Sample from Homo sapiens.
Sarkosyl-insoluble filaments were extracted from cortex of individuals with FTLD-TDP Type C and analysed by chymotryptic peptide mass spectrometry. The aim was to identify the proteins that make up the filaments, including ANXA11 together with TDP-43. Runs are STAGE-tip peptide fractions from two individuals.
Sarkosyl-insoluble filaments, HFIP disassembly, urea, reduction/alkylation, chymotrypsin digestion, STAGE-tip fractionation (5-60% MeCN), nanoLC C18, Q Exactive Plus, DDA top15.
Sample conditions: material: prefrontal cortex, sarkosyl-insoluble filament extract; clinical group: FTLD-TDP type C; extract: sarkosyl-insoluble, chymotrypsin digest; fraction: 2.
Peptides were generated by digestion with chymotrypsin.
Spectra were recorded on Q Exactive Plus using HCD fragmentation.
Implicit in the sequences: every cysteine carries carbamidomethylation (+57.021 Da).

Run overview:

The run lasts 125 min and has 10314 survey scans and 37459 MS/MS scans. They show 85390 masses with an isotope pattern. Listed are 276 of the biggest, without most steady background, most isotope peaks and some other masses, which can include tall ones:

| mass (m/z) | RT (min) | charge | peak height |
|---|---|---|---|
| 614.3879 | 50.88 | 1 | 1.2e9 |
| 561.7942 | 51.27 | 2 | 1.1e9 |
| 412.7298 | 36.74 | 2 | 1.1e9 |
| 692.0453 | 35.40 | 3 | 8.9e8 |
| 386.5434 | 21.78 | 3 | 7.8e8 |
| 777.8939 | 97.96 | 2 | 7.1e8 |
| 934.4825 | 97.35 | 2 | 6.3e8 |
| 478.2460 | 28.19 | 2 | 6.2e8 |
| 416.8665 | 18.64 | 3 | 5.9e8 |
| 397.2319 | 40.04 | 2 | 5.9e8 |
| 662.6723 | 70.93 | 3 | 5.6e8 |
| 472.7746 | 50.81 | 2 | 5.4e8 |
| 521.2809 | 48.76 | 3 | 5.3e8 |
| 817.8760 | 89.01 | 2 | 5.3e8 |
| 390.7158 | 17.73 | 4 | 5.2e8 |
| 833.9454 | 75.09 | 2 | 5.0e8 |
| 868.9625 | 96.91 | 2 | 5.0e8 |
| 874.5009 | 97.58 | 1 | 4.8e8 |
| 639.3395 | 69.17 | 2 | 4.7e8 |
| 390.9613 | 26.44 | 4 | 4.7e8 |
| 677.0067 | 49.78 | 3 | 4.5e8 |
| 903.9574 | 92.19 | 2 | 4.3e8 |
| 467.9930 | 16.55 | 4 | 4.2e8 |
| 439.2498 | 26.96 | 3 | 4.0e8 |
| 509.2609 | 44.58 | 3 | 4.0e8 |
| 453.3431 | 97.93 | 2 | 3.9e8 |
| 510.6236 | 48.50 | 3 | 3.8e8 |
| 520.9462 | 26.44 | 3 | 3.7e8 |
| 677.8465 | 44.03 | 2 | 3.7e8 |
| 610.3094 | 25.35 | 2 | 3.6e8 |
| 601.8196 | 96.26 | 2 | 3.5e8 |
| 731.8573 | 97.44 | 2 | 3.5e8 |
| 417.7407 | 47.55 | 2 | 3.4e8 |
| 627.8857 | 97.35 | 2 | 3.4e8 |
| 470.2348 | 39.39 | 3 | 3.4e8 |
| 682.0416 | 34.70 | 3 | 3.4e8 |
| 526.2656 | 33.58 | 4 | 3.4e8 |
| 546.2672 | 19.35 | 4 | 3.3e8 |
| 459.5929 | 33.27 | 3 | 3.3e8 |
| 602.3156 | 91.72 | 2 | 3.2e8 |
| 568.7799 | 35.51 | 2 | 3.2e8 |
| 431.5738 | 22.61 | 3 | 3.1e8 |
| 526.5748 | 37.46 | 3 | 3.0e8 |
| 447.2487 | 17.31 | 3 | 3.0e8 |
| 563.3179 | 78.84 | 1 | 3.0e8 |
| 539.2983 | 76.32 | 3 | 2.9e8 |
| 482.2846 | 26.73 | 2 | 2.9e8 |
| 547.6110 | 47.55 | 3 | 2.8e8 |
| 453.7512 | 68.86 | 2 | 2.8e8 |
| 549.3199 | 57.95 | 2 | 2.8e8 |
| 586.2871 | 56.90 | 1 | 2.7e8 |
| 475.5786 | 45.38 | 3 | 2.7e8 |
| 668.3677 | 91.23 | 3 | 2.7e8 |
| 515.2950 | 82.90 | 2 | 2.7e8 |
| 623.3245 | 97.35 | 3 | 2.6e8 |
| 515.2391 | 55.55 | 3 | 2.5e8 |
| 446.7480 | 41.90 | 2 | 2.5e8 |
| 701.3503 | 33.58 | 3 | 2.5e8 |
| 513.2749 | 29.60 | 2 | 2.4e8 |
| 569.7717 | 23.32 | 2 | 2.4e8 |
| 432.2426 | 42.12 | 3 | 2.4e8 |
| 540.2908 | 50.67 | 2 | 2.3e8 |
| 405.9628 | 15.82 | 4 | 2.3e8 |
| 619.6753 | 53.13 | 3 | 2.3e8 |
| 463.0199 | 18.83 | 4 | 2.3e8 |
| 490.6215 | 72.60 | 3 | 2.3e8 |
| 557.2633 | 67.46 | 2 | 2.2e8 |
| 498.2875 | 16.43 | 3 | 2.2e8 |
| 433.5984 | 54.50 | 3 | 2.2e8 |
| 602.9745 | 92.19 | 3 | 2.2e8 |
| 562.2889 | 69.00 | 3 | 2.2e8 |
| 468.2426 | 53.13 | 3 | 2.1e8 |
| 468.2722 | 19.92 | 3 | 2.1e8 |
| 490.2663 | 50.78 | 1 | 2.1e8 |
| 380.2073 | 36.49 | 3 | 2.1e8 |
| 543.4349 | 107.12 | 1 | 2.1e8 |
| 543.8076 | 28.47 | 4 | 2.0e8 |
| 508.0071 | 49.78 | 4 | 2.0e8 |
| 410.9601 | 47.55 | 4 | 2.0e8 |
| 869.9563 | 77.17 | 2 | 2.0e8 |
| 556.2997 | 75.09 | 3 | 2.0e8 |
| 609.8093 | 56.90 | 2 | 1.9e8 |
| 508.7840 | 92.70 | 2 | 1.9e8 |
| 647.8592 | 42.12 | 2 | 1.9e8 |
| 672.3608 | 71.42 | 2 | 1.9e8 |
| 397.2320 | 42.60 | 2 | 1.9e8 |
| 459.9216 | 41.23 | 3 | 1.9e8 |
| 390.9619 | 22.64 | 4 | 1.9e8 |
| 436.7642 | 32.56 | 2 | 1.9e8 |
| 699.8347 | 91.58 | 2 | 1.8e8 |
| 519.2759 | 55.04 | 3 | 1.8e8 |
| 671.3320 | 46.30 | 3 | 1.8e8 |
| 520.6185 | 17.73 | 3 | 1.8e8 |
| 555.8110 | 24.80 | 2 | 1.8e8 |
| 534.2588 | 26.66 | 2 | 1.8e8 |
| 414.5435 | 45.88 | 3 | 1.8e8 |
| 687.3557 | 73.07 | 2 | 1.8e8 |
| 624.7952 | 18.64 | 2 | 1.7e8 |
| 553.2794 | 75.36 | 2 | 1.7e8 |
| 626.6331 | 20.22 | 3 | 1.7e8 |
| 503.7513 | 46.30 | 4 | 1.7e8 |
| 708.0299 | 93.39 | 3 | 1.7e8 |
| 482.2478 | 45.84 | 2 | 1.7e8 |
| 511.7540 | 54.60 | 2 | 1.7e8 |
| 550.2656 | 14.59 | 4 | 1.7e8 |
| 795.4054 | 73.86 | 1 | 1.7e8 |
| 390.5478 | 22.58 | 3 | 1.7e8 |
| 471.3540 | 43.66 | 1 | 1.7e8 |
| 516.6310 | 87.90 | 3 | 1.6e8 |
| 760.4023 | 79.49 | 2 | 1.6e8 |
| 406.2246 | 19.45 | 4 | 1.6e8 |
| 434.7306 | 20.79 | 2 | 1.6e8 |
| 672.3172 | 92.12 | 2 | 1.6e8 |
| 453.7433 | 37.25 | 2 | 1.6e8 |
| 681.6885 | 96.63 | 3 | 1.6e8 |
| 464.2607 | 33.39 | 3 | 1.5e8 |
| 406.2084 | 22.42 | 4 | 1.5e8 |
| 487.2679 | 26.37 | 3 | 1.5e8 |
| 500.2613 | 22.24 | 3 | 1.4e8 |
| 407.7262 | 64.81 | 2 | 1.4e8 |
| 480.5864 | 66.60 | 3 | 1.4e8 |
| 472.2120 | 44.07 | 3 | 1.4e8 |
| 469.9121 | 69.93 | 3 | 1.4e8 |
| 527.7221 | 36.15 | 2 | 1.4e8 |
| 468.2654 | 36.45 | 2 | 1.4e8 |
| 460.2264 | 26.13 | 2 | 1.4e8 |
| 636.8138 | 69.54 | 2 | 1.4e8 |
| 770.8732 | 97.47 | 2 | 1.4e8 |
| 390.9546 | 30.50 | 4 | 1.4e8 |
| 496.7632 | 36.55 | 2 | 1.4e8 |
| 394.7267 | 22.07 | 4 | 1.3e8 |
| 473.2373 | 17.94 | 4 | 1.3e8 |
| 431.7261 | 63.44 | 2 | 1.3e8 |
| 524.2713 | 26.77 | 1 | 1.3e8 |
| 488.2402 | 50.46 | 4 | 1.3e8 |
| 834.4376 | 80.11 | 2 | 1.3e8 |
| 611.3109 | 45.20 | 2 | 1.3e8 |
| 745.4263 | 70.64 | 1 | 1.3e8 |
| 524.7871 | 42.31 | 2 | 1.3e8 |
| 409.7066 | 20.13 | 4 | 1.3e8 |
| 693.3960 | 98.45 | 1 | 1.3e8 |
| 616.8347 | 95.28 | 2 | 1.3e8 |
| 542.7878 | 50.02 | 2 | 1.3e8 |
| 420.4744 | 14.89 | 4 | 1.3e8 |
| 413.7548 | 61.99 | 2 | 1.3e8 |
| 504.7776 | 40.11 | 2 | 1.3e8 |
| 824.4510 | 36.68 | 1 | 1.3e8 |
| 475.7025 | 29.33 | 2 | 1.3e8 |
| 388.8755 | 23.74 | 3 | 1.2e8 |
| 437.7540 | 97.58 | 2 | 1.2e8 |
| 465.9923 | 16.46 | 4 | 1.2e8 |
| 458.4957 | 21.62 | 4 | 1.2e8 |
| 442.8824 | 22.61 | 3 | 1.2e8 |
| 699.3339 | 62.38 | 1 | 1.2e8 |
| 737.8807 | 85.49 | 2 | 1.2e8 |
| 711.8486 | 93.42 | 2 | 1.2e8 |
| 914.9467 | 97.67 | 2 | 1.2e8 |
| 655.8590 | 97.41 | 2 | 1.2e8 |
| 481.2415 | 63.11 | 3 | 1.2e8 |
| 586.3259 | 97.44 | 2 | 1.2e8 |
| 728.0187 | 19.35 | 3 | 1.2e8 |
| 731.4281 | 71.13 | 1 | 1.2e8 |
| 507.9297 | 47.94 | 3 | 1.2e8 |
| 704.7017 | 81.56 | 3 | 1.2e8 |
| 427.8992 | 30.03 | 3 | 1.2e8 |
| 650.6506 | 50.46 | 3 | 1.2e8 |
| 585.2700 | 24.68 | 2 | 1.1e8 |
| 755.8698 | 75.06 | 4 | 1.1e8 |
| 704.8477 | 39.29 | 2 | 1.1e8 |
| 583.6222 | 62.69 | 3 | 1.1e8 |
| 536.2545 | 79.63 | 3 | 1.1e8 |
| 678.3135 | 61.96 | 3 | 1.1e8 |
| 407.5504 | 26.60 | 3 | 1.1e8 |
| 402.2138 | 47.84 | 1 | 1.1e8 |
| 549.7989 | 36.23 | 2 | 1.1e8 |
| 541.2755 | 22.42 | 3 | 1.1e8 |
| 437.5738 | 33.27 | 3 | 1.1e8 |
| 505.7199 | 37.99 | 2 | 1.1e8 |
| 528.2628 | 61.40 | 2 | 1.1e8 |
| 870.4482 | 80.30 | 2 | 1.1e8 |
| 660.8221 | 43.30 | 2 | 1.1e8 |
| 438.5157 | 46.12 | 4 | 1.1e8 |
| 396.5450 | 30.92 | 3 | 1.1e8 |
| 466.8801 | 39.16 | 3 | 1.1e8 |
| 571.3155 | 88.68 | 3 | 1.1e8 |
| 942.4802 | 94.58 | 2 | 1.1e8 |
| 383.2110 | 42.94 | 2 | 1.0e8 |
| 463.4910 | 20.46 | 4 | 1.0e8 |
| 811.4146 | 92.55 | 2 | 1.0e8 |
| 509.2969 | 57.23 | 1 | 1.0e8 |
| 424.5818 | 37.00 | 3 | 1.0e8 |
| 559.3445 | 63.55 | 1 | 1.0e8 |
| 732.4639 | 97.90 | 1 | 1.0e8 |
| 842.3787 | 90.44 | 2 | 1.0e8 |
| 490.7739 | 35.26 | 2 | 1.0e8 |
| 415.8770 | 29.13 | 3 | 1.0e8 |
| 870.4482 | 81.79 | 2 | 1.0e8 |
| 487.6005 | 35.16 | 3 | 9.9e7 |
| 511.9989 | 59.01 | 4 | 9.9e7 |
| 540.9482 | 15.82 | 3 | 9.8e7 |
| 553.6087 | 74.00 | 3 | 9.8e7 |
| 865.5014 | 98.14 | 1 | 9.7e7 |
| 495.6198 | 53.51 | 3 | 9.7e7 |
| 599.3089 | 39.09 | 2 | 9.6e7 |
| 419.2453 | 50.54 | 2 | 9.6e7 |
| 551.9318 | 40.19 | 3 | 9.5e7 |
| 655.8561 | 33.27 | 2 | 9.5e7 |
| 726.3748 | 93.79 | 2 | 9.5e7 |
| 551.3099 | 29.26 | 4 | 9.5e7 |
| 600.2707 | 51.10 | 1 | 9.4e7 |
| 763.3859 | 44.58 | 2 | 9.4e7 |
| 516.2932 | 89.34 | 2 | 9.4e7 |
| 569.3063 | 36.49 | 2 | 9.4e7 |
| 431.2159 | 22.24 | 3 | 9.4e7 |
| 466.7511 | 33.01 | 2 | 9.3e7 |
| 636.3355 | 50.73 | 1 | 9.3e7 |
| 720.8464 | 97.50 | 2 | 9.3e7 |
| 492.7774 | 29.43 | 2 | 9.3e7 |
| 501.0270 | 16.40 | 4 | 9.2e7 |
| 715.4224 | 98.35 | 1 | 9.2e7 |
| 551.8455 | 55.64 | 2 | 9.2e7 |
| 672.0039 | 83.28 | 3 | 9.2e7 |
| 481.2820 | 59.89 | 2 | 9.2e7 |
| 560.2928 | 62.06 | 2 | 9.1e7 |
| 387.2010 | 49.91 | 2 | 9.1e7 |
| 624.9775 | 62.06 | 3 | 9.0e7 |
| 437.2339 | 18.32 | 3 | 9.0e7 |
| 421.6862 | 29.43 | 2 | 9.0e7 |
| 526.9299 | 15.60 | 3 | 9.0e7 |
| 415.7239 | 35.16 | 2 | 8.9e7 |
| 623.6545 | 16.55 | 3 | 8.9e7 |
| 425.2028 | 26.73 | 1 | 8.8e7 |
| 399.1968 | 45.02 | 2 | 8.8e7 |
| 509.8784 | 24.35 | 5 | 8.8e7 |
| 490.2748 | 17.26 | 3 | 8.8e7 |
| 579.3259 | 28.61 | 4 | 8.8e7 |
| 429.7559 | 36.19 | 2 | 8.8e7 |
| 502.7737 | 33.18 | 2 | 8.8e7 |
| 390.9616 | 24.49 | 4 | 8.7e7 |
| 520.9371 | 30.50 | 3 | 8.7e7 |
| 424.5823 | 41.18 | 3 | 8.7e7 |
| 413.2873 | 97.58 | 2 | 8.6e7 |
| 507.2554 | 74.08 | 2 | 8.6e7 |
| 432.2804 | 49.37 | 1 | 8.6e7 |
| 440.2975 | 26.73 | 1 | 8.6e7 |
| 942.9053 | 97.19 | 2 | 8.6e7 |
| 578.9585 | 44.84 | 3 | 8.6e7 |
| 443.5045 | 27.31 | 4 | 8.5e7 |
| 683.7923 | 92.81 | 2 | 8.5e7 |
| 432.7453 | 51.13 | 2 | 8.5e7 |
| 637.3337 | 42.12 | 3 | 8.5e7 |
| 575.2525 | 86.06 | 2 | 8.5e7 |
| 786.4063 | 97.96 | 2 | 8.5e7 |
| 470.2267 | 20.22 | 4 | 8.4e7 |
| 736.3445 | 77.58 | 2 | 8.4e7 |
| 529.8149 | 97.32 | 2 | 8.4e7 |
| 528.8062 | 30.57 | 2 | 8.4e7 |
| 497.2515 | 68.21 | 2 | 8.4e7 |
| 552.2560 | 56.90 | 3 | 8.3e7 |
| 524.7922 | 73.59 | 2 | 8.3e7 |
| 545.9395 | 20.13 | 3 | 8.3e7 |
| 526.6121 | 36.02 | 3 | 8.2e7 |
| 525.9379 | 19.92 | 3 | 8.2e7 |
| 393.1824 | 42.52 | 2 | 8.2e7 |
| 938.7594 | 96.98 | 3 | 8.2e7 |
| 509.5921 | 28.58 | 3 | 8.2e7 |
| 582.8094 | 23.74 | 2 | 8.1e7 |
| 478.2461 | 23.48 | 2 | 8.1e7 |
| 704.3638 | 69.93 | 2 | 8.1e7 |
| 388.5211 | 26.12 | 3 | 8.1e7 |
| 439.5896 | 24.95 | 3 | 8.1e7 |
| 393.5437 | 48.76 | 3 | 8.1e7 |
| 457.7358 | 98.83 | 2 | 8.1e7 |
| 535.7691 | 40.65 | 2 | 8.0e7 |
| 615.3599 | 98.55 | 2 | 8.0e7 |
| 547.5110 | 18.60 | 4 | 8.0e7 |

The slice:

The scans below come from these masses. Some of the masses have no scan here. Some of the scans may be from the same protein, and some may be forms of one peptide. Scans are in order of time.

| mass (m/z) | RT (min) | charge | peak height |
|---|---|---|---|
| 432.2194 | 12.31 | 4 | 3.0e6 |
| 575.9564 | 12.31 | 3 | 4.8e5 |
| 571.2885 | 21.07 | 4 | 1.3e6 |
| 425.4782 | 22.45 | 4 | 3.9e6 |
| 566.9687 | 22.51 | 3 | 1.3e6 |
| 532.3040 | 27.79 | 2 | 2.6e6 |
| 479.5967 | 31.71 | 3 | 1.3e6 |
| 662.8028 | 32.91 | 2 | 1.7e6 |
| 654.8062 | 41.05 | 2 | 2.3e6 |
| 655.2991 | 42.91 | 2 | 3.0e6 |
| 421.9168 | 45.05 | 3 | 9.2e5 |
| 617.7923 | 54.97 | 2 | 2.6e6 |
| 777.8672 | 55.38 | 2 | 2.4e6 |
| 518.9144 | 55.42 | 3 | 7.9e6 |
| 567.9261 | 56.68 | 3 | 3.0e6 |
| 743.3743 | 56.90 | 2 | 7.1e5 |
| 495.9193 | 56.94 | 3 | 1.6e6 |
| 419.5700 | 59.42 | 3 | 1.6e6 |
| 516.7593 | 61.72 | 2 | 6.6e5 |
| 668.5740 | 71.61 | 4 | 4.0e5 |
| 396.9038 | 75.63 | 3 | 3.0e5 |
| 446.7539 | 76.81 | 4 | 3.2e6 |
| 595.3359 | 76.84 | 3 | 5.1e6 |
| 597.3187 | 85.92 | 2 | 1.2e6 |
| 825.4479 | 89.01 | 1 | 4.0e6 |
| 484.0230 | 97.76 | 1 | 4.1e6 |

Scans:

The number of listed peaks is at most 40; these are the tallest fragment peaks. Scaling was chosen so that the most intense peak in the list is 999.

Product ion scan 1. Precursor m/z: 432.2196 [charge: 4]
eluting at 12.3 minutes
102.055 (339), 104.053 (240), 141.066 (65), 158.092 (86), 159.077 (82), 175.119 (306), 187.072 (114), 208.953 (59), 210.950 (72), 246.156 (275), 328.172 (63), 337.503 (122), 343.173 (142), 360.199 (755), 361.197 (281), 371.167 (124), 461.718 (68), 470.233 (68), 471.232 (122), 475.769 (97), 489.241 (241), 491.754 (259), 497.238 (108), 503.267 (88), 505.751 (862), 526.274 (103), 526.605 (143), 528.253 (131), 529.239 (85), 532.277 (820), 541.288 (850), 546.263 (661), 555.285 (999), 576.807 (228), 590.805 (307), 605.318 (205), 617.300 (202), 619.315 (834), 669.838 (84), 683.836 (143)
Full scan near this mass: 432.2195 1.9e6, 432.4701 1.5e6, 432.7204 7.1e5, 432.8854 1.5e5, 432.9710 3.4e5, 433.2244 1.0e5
Peak assignments: 555.285: b10^2, 505.751: b9^2, 619.315: b12^2, 532.277: y15^3, 360.199: y3, 546.263: y5, 102.055: Imm-E, 590.805: b11^2, 175.119: y1, 246.156: y2, 489.241: y4, 104.053: Imm-M, 617.300: y6, 683.836: b13^2, 343.173: y3-NH3, 528.253: y5-H2O, 337.503: b9^3, 471.232: y4-H2O, 187.072: int. GE, 497.238: b9-NH3^2, 503.267: y14^3, 158.092: y1-NH3, 529.239: y5-NH3, 159.077: int. GE-CO, 470.233: b8^2, 461.718: b8-NH3^2
Call: MSERHARAAVAGENAR
Certainty: 0.99

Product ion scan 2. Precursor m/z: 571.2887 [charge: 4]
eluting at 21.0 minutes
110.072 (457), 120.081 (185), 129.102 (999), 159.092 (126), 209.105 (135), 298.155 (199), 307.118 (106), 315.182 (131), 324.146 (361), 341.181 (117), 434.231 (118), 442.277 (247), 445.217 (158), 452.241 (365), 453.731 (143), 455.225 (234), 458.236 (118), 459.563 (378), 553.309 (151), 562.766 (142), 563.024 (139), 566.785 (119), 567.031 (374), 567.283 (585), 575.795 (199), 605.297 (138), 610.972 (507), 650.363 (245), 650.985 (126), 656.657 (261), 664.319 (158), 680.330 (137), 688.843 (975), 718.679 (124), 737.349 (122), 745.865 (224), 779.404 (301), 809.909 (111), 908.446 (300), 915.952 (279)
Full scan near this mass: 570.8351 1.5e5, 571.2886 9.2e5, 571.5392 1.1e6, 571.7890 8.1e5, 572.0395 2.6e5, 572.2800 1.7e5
Peak assignments: 688.843: y11^2, 567.283: y9-NH3^2, 610.972: y15^3, 110.072: Imm-H, 459.563: y11^3, 567.031: precursor-NH3^4, 452.241: b3, 324.146: b5-NH3^2, 779.404: y6, 908.446: y7, 915.952: y15^2, 656.657: y16^3, 650.363: y5, 455.225: int. PDKN, 745.865: y12^2, 298.155: b2-NH3, 575.795: y9^2, 120.081: Imm-F, 445.217: b7-NH3^2, 664.319: b5, 453.731: b7^2, 680.330: y11-NH3^2, 315.182: b2, 159.092: Imm-W, 718.679: y17^3, 737.349: y12-NH3^2, 566.785: b9^2, 434.231: b3-H2O, 341.181: int. PDK, 809.909: y13^2
Call: KWHPDKNPENKEEAERKF
Certainty: 0.99

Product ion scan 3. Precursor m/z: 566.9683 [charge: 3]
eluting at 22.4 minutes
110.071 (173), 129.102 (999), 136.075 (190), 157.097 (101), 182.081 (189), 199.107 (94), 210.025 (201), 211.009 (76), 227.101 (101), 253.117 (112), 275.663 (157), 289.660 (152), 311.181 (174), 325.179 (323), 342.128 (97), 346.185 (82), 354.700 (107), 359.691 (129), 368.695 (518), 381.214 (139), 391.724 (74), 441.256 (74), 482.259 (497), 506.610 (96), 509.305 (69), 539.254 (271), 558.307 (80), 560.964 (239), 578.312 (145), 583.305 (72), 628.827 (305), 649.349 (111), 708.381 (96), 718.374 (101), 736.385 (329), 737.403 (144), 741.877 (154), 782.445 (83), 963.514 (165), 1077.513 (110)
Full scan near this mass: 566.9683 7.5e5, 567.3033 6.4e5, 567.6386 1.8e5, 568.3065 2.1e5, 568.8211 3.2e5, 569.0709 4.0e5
Peak assignments: 129.102: a2, 368.695: b7^2, 482.259: y8^2, 736.385: b7, 325.179: b6^2, 539.254: b10^2, 560.964: precursor-H2O^3, 136.075: Imm-Y, 182.081: y1, 110.071: Imm-H, 963.514: y8, 289.660: b5^2, 578.312: b5, 381.214: y3, 359.691: b7-H2O^2, 253.117: y2, 649.349: b6, 1077.513: b10, 157.097: b2, 718.374: b7-H2O, 227.101: int. PE, 342.128: int. PED, 199.107: int. PE-CO, 441.256: b4, 583.305: int. PEDIK, 509.305: y4
Call: GVQRHASPEDIKKAY
Certainty: 0.99

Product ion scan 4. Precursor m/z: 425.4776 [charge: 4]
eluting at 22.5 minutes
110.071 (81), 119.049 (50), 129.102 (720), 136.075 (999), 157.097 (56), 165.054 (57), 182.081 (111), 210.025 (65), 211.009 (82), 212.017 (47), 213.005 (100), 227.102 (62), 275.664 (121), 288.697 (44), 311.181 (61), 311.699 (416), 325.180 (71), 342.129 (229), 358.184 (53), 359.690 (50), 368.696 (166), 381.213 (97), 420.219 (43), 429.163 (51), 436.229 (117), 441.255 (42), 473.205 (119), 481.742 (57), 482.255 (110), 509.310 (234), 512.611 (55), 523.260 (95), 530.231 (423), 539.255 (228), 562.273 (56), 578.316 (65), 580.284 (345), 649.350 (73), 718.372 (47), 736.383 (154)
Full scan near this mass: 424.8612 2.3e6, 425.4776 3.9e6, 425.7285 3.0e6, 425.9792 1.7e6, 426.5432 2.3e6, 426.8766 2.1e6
Same neutral mass as scan 3, in a different charge state and at about the same time. The peaks in common include scan 3's b6^2, b7, b7^2, b10^2, y1, y3, y4 and y8^2.
Peak assignments: 136.075: Imm-Y, 129.102: a2, 311.699: y5^2, 509.310: y4, 342.129: int. PED, 539.255: b10^2, 368.696: b7^2, 736.383: b7, 182.081: y1, 482.255: y8^2, 381.213: y3, 110.071: Imm-H, 649.350: b6, 325.180: b6^2, 578.316: b5, 227.102: int. PE, 481.742: b9^2, 157.097: b2, 429.163: int. SPED, 359.690: b7-H2O^2, 718.372: b7-H2O, 420.219: y11^3, 441.255: b4
Call: GVQRHASPEDIKKAY
Certainty: 0.99
Likely co-fragmented peptide: RGGSDGYGSGRGF, 3+, precursor 424.86. Ions: 358.184: b4, 436.229: y4, 523.260: y5, 530.231: b6, 580.284: y6

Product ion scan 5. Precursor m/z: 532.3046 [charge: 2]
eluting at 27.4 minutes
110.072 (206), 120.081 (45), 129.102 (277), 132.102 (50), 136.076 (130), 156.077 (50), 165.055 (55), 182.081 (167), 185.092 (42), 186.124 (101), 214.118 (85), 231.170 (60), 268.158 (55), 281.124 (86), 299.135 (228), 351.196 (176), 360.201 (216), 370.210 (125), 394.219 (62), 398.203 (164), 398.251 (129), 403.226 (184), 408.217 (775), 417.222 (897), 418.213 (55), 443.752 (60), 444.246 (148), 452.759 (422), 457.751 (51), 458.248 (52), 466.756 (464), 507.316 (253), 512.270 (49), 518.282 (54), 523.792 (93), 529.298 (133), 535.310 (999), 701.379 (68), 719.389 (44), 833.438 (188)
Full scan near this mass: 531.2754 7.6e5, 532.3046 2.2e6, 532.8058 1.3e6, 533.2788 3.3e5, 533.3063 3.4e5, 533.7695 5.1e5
Peak assignments: 535.310: b4, 417.222: b7^2, 408.217: b7-H2O^2, 466.756: b8^2, 507.316: a4, 299.135: int. PSN, 360.201: b6^2, 110.072: Imm-H, 833.438: b7, 351.196: b6-H2O^2, 398.203: int. PSNV, 529.298: y5, 398.251: b3, 186.124: int. NV-CO, 523.792: precursor-NH3^2, 281.124: int. PSN-H2O, 214.118: int. NV, 701.379: b6-H2O, 231.170: y2, 268.158: b4^2, 518.282: b4-NH3, 458.248: b8-NH3^2, 457.751: b8-H2O^2, 132.102: y1, 512.270: y5-NH3, 719.389: b6, 185.092: int. PS
Call: RIQHPSNVL
Certainty: 0.99

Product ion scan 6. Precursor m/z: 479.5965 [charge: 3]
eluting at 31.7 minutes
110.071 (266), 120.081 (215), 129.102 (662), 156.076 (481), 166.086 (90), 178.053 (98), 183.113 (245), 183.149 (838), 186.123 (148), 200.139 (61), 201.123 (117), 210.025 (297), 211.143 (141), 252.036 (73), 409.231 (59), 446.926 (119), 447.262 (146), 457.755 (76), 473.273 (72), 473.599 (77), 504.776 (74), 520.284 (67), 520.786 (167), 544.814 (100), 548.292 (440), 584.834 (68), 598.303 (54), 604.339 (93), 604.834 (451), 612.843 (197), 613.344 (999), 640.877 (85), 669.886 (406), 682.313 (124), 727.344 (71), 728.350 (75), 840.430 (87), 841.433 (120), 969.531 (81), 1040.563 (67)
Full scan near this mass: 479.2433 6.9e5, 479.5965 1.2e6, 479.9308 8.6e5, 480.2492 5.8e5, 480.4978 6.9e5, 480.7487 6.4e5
Peak assignments: 604.834: y10^2, 548.292: y9^2, 447.262: y7^2, 201.123: a2, 473.599: precursor-H2O^3, 504.776: y8^2
Call: EVLSDAKKRDIY
Certainty: 0.90

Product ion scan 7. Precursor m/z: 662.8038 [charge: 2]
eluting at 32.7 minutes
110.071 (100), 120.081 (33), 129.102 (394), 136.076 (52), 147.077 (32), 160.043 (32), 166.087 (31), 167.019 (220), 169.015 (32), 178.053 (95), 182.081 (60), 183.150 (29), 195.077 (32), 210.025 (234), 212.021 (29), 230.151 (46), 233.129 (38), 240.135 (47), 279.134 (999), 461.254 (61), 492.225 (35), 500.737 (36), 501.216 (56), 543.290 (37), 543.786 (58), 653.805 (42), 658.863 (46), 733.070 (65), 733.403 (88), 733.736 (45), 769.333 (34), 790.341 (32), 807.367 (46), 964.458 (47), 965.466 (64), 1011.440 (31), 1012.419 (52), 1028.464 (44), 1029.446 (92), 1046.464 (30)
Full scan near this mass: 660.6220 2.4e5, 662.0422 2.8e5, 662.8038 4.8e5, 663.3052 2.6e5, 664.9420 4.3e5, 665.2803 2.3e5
Peak assignments: 279.134: y2, 1029.446: b9-NH3, 182.081: y1, 501.216: b4-NH3, 136.076: Imm-Y, 807.367: y7, 1028.464: b9-H2O, 653.805: precursor-H2O^2, 769.333: b7-NH3, 790.341: y7-NH3, 1046.464: b9
Call: QM(+15.99)KNPNGPYPY
Certainty: 0.90

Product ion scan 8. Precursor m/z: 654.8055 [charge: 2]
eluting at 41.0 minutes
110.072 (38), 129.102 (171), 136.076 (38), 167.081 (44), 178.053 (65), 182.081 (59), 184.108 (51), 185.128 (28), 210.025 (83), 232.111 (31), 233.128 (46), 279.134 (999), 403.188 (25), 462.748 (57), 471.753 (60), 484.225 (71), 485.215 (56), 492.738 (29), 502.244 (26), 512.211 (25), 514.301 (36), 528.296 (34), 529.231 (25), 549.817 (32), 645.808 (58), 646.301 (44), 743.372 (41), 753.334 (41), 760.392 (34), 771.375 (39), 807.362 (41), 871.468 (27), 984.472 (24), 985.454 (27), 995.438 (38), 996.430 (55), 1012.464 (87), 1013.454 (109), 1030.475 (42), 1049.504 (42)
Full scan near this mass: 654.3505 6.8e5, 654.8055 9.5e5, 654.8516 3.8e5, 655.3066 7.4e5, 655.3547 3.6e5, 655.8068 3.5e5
Against scan 7, this peptide measures about 16.00 Da lighter. The peaks in common include that scan's y1, y2 and y7. Shifted by that mass: scan 7's b9 to 1030.475.
Peak assignments: 279.134: y2, 1013.454: b9-NH3, 1012.464: b9-H2O, 182.081: y1, 485.215: b4-NH3, 1049.504: y9, 1030.475: b9, 753.334: b7-NH3, 807.362: y7, 136.076: Imm-Y, 232.111: a2, 502.244: b4
Call: QMKNPNGPYPY
Certainty: 0.90

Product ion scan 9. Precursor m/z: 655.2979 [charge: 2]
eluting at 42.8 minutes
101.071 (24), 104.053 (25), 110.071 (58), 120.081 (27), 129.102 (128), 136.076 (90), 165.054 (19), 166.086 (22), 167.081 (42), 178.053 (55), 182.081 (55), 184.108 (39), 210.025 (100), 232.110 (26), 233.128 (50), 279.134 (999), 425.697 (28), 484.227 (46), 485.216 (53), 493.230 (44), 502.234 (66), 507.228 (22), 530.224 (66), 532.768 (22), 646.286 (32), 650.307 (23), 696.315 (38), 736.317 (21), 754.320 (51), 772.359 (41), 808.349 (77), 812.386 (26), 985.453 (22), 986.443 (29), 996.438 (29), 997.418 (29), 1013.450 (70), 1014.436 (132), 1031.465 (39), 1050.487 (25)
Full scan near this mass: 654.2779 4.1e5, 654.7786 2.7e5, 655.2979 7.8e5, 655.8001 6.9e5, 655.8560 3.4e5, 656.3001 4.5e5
Against scan 8, the neutral mass is about 0.98 Da heavier. Recurring here: that scan's y1 and y2. Moved by the same mass: scan 8's b9 to 1031.465, y7 to 808.349, y9 to 1050.487.
Peak assignments: 279.134: y2, 1014.436: b9-NH3, 136.076: Imm-Y, 808.349: y7, 1013.450: b9-H2O, 530.224: int. PN(+0.98)GPY, 182.081: y1, 485.216: b4-NH3, 754.320: b7-NH3, 484.227: b4-H2O, 1031.465: b9, 696.315: b6-H2O, 646.286: precursor-H2O^2, 425.697: b8-H2O^2, 232.110: a2, 1050.487: y9, 104.053: Imm-M, 101.071: a1, 507.228: b9-H2O^2
Call: QMKNPN(+0.98)GPYPY
Certainty: 0.85

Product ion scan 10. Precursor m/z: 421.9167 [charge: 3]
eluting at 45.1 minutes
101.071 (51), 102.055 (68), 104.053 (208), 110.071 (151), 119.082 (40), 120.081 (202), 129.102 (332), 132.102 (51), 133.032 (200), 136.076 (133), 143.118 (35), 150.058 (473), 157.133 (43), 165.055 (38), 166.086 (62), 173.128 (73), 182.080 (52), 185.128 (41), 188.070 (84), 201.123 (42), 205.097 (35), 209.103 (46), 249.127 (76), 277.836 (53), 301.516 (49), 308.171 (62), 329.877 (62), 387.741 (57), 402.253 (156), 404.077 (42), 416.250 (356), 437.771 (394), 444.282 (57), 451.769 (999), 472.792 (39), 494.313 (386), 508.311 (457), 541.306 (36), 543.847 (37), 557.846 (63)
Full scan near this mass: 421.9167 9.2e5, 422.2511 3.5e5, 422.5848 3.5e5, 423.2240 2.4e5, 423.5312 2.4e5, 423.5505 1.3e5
Peak assignments: 451.769: b9^2, 150.058: y1, 508.311: b10^2, 416.250: b8^2, 104.053: Imm-M, 120.081: b3-H2O^2, 110.071: Imm-H, 249.127: y2, 557.846: b11^2, 101.071: a2, 209.103: int. HA, 157.133: int. AL-CO, 185.128: int. AL
Call: GAKIRAPHALVM
Certainty: 0.90

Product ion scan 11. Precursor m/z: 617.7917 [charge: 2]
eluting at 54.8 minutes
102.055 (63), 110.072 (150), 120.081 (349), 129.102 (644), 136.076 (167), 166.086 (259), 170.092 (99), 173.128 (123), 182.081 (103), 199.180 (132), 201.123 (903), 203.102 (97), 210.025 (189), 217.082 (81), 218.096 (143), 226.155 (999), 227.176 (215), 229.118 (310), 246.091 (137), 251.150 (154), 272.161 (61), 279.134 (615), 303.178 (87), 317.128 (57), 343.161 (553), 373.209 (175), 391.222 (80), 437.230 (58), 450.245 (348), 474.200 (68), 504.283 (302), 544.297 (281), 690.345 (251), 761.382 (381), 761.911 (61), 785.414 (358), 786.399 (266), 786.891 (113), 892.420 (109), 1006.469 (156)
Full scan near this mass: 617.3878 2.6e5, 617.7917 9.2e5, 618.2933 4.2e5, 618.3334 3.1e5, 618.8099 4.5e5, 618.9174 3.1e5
Peak assignments: 226.155: int. PK, 201.123: a2, 279.134: y2, 343.161: b3, 761.382: y7, 229.118: b2, 504.283: y4, 690.345: y6, 136.076: Imm-Y, 1006.469: y9, 218.096: int. NM-CO, 246.091: int. NM, 892.420: y8, 182.081: y1, 474.200: b4, 102.055: Imm-E, 317.128: int. NMA
Call: DINMAGEPKPY
Certainty: 0.99

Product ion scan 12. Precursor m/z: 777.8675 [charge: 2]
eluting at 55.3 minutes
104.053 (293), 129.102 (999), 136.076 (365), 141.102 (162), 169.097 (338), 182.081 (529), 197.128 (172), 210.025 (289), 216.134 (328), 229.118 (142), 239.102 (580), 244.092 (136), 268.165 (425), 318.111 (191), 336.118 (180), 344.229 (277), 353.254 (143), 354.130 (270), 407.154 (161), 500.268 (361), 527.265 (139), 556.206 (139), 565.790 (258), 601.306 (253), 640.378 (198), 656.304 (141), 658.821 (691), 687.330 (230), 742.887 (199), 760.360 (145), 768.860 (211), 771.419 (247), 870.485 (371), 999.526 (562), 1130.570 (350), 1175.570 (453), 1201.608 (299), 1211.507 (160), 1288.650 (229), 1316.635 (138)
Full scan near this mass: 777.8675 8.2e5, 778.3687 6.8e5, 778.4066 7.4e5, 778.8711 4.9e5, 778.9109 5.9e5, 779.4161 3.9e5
Peak assignments: 658.821: b13^2, 239.102: y2, 999.526: b10, 182.081: y1, 870.485: b9, 136.076: Imm-Y, 500.268: b10^2, 1130.570: b11, 216.134: b2, 1201.608: b12, 104.053: Imm-M, 344.229: b3, 354.130: y3, 565.790: b11^2, 601.306: b12^2, 771.419: b8, 687.330: b14^2, 768.860: precursor-H2O^2, 640.378: b7, 318.111: int. MAD, 336.118: y3-H2O, 407.154: y4-H2O, 1211.507: y12, 229.118: int. VE, 556.206: y5, 527.265: int. PGAAMV, 1316.635: b13, 244.092: int. ADG
Call: KSKPGAAMVEMADGY
Certainty: 0.99

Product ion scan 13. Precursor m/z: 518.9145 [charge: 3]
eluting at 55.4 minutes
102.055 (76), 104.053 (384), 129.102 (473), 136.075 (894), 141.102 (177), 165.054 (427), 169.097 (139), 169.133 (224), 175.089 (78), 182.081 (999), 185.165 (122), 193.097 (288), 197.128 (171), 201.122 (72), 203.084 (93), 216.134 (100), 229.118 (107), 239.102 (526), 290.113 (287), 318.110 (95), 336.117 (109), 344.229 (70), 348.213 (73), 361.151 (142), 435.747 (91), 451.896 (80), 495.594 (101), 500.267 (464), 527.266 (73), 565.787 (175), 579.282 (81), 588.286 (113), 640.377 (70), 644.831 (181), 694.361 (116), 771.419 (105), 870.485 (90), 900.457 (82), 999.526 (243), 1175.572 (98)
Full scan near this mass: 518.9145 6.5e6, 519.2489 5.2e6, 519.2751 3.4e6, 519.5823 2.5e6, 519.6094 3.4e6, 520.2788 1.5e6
The same neutral mass as scan 12, at another charge and at about the same time. Recurring here: scan 12's b7, b8, b9, b10, b10^2, b11^2, y1 and y2.
Peak assignments: 182.081: y1, 136.075: Imm-Y, 239.102: y2, 500.267: b10^2, 104.053: Imm-M, 999.526: b10, 565.787: b11^2, 336.117: y3-H2O, 229.118: int. VE, 771.419: b8, 216.134: b2, 318.110: int. MAD, 203.084: int. AM, 435.747: b9^2, 870.485: b9, 175.089: int. AM-CO, 102.055: Imm-E, 527.266: int. PGAAMV, 201.122: int. VE-CO, 640.377: b7, 344.229: b3
Call: KSKPGAAMVEMADGY
Certainty: 0.99

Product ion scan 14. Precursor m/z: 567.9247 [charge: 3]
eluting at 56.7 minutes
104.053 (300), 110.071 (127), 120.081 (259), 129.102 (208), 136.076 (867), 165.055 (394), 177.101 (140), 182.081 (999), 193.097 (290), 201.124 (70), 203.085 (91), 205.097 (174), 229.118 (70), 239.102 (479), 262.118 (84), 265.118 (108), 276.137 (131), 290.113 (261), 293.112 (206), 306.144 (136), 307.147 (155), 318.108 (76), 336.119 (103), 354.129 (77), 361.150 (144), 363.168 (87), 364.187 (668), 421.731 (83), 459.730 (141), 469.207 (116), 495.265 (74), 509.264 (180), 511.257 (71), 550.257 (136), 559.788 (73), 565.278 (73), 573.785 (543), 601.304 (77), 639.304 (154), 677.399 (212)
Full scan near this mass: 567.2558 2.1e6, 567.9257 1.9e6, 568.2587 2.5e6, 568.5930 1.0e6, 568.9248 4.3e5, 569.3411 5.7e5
Relative to scan 13, the neutral mass is about 147.03 Da heavier. Recurring here: scan 13's y1 and y2. Moved by the same mass, divided by the ion's charge: that scan's b2 to 363.168 (b3 here), b9^2 to 509.264 (b10^2 here), b10^2 to 573.785 (b11^2 here), b11^2 to 639.304 (b12^2 here).
Peak assignments: 182.081: y1, 136.076: Imm-Y, 573.785: b11^2, 239.102: y2, 104.053: Imm-M, 509.264: b10^2, 639.304: b12^2, 459.730: b9^2, 276.137: b2, 336.119: y3-H2O, 203.085: int. AM, 363.168: b3, 354.129: y3, 565.278: b11-NH3^2, 201.124: int. VE-CO, 229.118: int. VE
Call: M(+15.99)KSKPGAAMVEMADGY
Certainty: 0.95

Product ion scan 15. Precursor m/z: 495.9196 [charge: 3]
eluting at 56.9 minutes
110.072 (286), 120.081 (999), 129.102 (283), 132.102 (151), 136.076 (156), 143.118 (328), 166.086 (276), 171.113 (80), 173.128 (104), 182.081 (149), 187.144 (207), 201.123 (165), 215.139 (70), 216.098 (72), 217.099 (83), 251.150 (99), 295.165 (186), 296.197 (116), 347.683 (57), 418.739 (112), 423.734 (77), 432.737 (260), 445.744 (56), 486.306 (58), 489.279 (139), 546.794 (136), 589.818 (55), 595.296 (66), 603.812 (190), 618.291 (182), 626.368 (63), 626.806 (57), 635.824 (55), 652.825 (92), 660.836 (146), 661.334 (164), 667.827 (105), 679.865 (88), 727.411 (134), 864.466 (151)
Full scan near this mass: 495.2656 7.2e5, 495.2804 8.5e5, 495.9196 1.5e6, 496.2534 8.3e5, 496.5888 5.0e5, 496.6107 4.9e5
Peak assignments: 120.081: Imm-F, 143.118: a2, 110.072: Imm-H, 166.086: y1, 432.737: b8^2, 187.144: int. IT-CO, 603.812: b11^2, 661.334: b12^2+i, 864.466: b8, 660.836: b12^2, 489.279: b9^2, 546.794: b10^2, 727.411: b7, 251.150: int. HL, 171.113: b2, 423.734: b8-H2O^2, 215.139: int. IT, 595.296: b11-NH3^2
Call: AVDRAITHLN(+0.98)NNF
Certainty: 0.85
Other candidates: AVDRAITHLNN(+0.98)NF (confidence 0.15)
The doubt is over which residue is modified.

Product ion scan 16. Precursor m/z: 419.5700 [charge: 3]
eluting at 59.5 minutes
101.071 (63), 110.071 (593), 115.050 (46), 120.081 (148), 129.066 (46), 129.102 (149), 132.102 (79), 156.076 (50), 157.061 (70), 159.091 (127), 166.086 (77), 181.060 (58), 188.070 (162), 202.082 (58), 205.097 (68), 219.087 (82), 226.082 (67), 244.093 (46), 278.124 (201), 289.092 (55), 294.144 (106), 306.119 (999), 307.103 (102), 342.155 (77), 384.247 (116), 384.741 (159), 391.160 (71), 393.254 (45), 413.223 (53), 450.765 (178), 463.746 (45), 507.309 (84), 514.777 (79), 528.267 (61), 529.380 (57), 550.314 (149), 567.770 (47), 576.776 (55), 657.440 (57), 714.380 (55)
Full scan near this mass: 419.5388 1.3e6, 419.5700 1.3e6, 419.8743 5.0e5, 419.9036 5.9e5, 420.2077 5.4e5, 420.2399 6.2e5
Peak assignments: 450.765: y7^2, 384.741: y6-NH3^2, 507.309: y8^2, 132.102: y1, 226.082: b2-H2O, 101.071: Imm-Q, 529.380: y4, 657.440: y5, 244.093: b2, 393.254: y6^2
Call: ENLDQQLRKL
Certainty: 0.99

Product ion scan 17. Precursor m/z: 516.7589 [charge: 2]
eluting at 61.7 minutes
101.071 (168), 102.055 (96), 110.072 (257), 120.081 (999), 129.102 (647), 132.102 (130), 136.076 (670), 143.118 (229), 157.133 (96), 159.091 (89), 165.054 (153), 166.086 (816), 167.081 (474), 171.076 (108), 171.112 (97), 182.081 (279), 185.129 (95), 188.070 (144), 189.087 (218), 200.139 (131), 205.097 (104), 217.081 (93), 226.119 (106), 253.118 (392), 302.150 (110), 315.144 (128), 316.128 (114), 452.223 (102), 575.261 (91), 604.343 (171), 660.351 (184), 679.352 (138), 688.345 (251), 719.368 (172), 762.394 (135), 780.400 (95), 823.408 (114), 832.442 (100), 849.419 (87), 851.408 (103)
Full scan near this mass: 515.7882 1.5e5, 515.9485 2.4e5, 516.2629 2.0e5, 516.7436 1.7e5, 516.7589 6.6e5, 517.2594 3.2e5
Peak assignments: 120.081: Imm-F, 166.086: y1, 253.118: y2, 110.072: Imm-H, 679.352: b8, 762.394: b9-H2O, 452.223: b5, 780.400: b9, 849.419: b10-H2O
Call: GSLGHGGLTSF
Certainty: 0.90

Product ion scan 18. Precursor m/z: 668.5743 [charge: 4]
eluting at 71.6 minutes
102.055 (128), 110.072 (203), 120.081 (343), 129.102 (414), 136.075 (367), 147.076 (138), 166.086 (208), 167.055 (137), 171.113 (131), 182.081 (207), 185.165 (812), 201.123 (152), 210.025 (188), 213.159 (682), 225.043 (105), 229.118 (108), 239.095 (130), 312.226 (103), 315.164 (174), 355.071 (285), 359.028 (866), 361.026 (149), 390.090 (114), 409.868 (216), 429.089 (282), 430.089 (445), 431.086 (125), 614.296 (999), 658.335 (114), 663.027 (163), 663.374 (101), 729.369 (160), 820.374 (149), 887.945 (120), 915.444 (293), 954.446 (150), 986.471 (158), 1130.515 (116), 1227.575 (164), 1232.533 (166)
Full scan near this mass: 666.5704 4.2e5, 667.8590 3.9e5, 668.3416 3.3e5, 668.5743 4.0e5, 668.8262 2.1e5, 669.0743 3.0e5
Peak assignments: 614.296: y13^2, 185.165: a2, 213.159: b2, 120.081: Imm-F, 915.444: y9, 409.868: y13^3, 166.086: y1, 110.072: Imm-H, 1227.575: y13, 729.369: y7, 986.471: y10, 820.374: y24^3, 171.113: int. VA, 102.055: Imm-E, 1130.515: y12, 658.335: y6, 312.226: b3
Call: VLVASKELECAEDPGSAGEAARAGHF
Certainty: 0.90

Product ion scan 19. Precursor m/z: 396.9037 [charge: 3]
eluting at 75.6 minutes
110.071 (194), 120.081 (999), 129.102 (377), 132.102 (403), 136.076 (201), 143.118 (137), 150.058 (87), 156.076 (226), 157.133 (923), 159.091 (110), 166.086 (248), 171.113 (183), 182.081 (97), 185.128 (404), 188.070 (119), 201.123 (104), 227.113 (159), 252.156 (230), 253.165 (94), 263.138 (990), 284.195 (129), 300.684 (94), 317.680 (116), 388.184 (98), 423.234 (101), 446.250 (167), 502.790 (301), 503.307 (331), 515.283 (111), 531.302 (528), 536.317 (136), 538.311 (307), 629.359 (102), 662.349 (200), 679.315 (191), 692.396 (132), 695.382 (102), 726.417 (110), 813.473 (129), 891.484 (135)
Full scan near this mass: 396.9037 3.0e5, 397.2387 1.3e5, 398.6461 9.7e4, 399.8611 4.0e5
Peak assignments: 120.081: Imm-F, 263.138: y2, 157.133: a2, 185.128: b2, 503.307: b10-H2O^2, 538.311: y10^2, 502.790: y9^2, 166.086: y1, 171.113: int. LG, 446.250: y8^2, 143.118: int. LG-CO, 891.484: y8, 201.123: int. LS
Call: LALGDKKLSPF
Certainty: 0.99

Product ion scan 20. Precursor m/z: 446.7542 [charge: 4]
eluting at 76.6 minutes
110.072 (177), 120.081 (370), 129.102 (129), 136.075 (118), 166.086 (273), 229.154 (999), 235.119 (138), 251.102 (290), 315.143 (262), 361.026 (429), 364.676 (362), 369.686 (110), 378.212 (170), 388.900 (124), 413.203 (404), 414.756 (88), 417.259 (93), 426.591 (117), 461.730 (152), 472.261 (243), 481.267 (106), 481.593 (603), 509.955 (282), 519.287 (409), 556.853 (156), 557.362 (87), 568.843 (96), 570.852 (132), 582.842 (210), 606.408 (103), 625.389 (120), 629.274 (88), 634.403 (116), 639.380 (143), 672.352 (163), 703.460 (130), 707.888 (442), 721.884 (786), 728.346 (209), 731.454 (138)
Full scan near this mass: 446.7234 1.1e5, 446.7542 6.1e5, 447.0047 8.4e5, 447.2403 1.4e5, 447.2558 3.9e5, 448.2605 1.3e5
Peak assignments: 229.154: y2, 721.884: b13^2, 481.593: b13^3, 519.287: b14^3, 413.203: b7^2, 364.676: b6^2, 251.102: a2, 315.143: b5^2, 728.346: b6, 110.072: Imm-H, 672.352: b12^2, 461.730: b8^2, 136.075: Imm-Y, 634.403: int. PPRAVI, 629.274: b5
Call: DYHGRVPPPPRAVIPL
Certainty: 0.90

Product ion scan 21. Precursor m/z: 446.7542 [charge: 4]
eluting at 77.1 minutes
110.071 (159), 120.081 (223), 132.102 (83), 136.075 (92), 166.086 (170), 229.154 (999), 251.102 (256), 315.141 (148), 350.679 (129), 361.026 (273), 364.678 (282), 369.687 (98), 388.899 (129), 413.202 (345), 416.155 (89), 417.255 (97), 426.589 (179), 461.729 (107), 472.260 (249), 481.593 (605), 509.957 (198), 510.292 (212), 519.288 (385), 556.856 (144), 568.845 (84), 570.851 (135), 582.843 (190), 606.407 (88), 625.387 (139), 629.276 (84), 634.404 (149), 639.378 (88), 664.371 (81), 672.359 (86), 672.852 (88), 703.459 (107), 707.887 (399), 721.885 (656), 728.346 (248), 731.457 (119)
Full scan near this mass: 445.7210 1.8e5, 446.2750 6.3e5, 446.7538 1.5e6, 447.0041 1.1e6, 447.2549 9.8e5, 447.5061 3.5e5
The same precursor as scan 20. Recurring here: that scan's b6, b6^2, b7^2, b8^2, b13^2, b13^3, b14^3 and y2.
Peak assignments: 229.154: y2, 721.885: b13^2, 481.593: b13^3, 519.288: b14^3, 413.202: b7^2, 364.678: b6^2, 251.102: a2, 728.346: b6, 110.071: Imm-H, 634.404: int. PPRAVI, 315.141: b5^2, 461.729: b8^2, 136.075: Imm-Y, 416.155: b3, 629.276: b5, 132.102: y1
Call: DYHGRVPPPPRAVIPL
Certainty: 0.99

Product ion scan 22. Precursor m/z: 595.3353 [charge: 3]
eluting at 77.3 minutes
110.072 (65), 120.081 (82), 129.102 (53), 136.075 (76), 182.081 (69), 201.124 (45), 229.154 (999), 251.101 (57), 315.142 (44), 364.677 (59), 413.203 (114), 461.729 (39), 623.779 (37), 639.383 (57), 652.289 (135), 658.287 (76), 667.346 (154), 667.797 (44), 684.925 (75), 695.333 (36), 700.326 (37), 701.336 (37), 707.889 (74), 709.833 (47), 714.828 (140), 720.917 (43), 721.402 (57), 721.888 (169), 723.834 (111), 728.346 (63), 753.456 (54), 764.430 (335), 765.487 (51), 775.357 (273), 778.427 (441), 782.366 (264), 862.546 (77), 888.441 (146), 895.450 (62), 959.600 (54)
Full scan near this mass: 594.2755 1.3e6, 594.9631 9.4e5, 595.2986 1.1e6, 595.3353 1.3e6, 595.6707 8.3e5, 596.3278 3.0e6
The same neutral mass as scan 20, in a different charge state. Shared peaks include scan 20's b5^2, b6, b6^2, b7^2, b8^2, b13^2 and y2.
Peak assignments: 229.154: y2, 778.427: b14^2, 721.888: b13^2, 413.203: b7^2, 862.546: y8, 136.075: Imm-Y, 684.925: y13^2, 110.072: Imm-H, 728.346: b6, 364.677: b6^2, 251.101: a2, 753.456: y14^2, 959.600: y9, 315.142: b5^2, 461.729: b8^2
Call: DYHGRVPPPPRAVIPL
Certainty: 0.99

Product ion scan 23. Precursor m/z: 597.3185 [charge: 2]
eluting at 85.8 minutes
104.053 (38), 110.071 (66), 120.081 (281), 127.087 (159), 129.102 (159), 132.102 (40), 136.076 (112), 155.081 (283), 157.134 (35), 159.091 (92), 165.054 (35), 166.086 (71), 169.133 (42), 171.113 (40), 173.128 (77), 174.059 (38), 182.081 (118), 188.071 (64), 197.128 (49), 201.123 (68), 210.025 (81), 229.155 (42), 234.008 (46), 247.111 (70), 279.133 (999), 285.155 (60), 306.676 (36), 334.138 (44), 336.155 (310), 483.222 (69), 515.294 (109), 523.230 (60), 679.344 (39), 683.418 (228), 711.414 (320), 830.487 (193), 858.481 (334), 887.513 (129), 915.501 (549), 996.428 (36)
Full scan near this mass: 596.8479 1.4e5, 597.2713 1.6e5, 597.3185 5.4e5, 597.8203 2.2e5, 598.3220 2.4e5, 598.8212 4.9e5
Peak assignments: 279.133: y2, 915.501: b9, 858.481: b8, 711.414: b7, 336.155: y3, 155.081: int. GP, 120.081: Imm-F, 683.418: a7, 830.487: a8, 127.087: int. GP-CO, 887.513: a9, 182.081: y1, 136.076: Imm-Y, 515.294: b5, 483.222: y4, 197.128: int. PV, 169.133: int. PV-CO, 171.113: int. GL, 679.344: y6, 306.676: b6^2
Call: SRGLTPVFGPY
Certainty: 0.99

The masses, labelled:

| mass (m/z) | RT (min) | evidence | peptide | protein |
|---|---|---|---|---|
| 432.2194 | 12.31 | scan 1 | MSERHARAAVAGENAR | RALYL |
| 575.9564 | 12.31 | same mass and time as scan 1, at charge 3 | MSERHARAAVAGENAR | RALYL |
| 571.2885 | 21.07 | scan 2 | KWHPDKNPENKEEAERKF | DNAJB6 (or a close relative) |
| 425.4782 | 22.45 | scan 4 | GVQRHASPEDIKKAY | DNAJB6 |
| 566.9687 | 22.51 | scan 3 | GVQRHASPEDIKKAY | DNAJB6 |
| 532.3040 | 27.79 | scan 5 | RIQHPSNVL | HNRNPL |
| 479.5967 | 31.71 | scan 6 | EVLSDAKKRDIY | DNAJB6 (or a close relative) |
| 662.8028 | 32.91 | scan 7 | QM(+15.99)KNPNGPYPY | HNRNPL |
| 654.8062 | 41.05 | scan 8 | QMKNPNGPYPY | HNRNPL |
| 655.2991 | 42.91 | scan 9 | QMKNPN(+0.98)GPYPY | HNRNPL |
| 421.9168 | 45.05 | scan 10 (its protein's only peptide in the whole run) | GAKIRAPHALVM | PXMP4 (rests on one peptide) |
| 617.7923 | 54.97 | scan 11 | DINMAGEPKPY | RALYL |
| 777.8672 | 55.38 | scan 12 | KSKPGAAMVEMADGY | HNRNPL |
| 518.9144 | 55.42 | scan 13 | KSKPGAAMVEMADGY | HNRNPL |
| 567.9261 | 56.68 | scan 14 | M(+15.99)KSKPGAAMVEMADGY | HNRNPL |
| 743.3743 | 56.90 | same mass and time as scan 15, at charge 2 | AVDRAITHLN(+0.98)NNF (site uncertain) | HNRNPL |
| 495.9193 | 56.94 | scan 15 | AVDRAITHLN(+0.98)NNF (site uncertain) | HNRNPL |
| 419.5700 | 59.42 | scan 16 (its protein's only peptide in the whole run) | ENLDQQLRKL | SNX2 (rests on one peptide) |
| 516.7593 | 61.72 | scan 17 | GSLGHGGLTSF | DNAJB6 |
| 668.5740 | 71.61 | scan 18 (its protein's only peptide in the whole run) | VLVASKELECAEDPGSAGEAARAGHF | USP19 (rests on one peptide) |
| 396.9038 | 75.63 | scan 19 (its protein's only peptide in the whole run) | LALGDKKLSPF | INPP5D (rests on one peptide) |
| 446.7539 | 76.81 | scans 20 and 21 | DYHGRVPPPPRAVIPL | RALYL |
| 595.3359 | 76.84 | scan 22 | DYHGRVPPPPRAVIPL | RALYL |
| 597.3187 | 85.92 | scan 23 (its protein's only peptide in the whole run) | SRGLTPVFGPY | MEST (rests on one peptide) |
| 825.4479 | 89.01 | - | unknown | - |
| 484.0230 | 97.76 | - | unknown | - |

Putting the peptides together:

- Scans 1, 11, 20, 21 and 22: 3 peptides of RNA-binding Raly-like protein (RALYL, Q86SE5). These scans cover residues 63-78, 86-96 and 141-156 of its 291 residues.
- Scans 2, 3, 4, 6 and 17: 4 peptides of DnaJ homolog subfamily B member 6 (DNAJB6, O75190). These scans cover residues 9-23, 29-46, 54-65 and 165-175 of its 326 residues. 2 of the peptides could also come from a close relative.
- Scans 5, 7, 8, 9, 12, 13, 14 and 15: 5 peptides of Heterogeneous nuclear ribonucleoprotein L (HNRNPL, P14866). These scans cover residues 415-443, 495-503 and 566-576 of its 589 residues.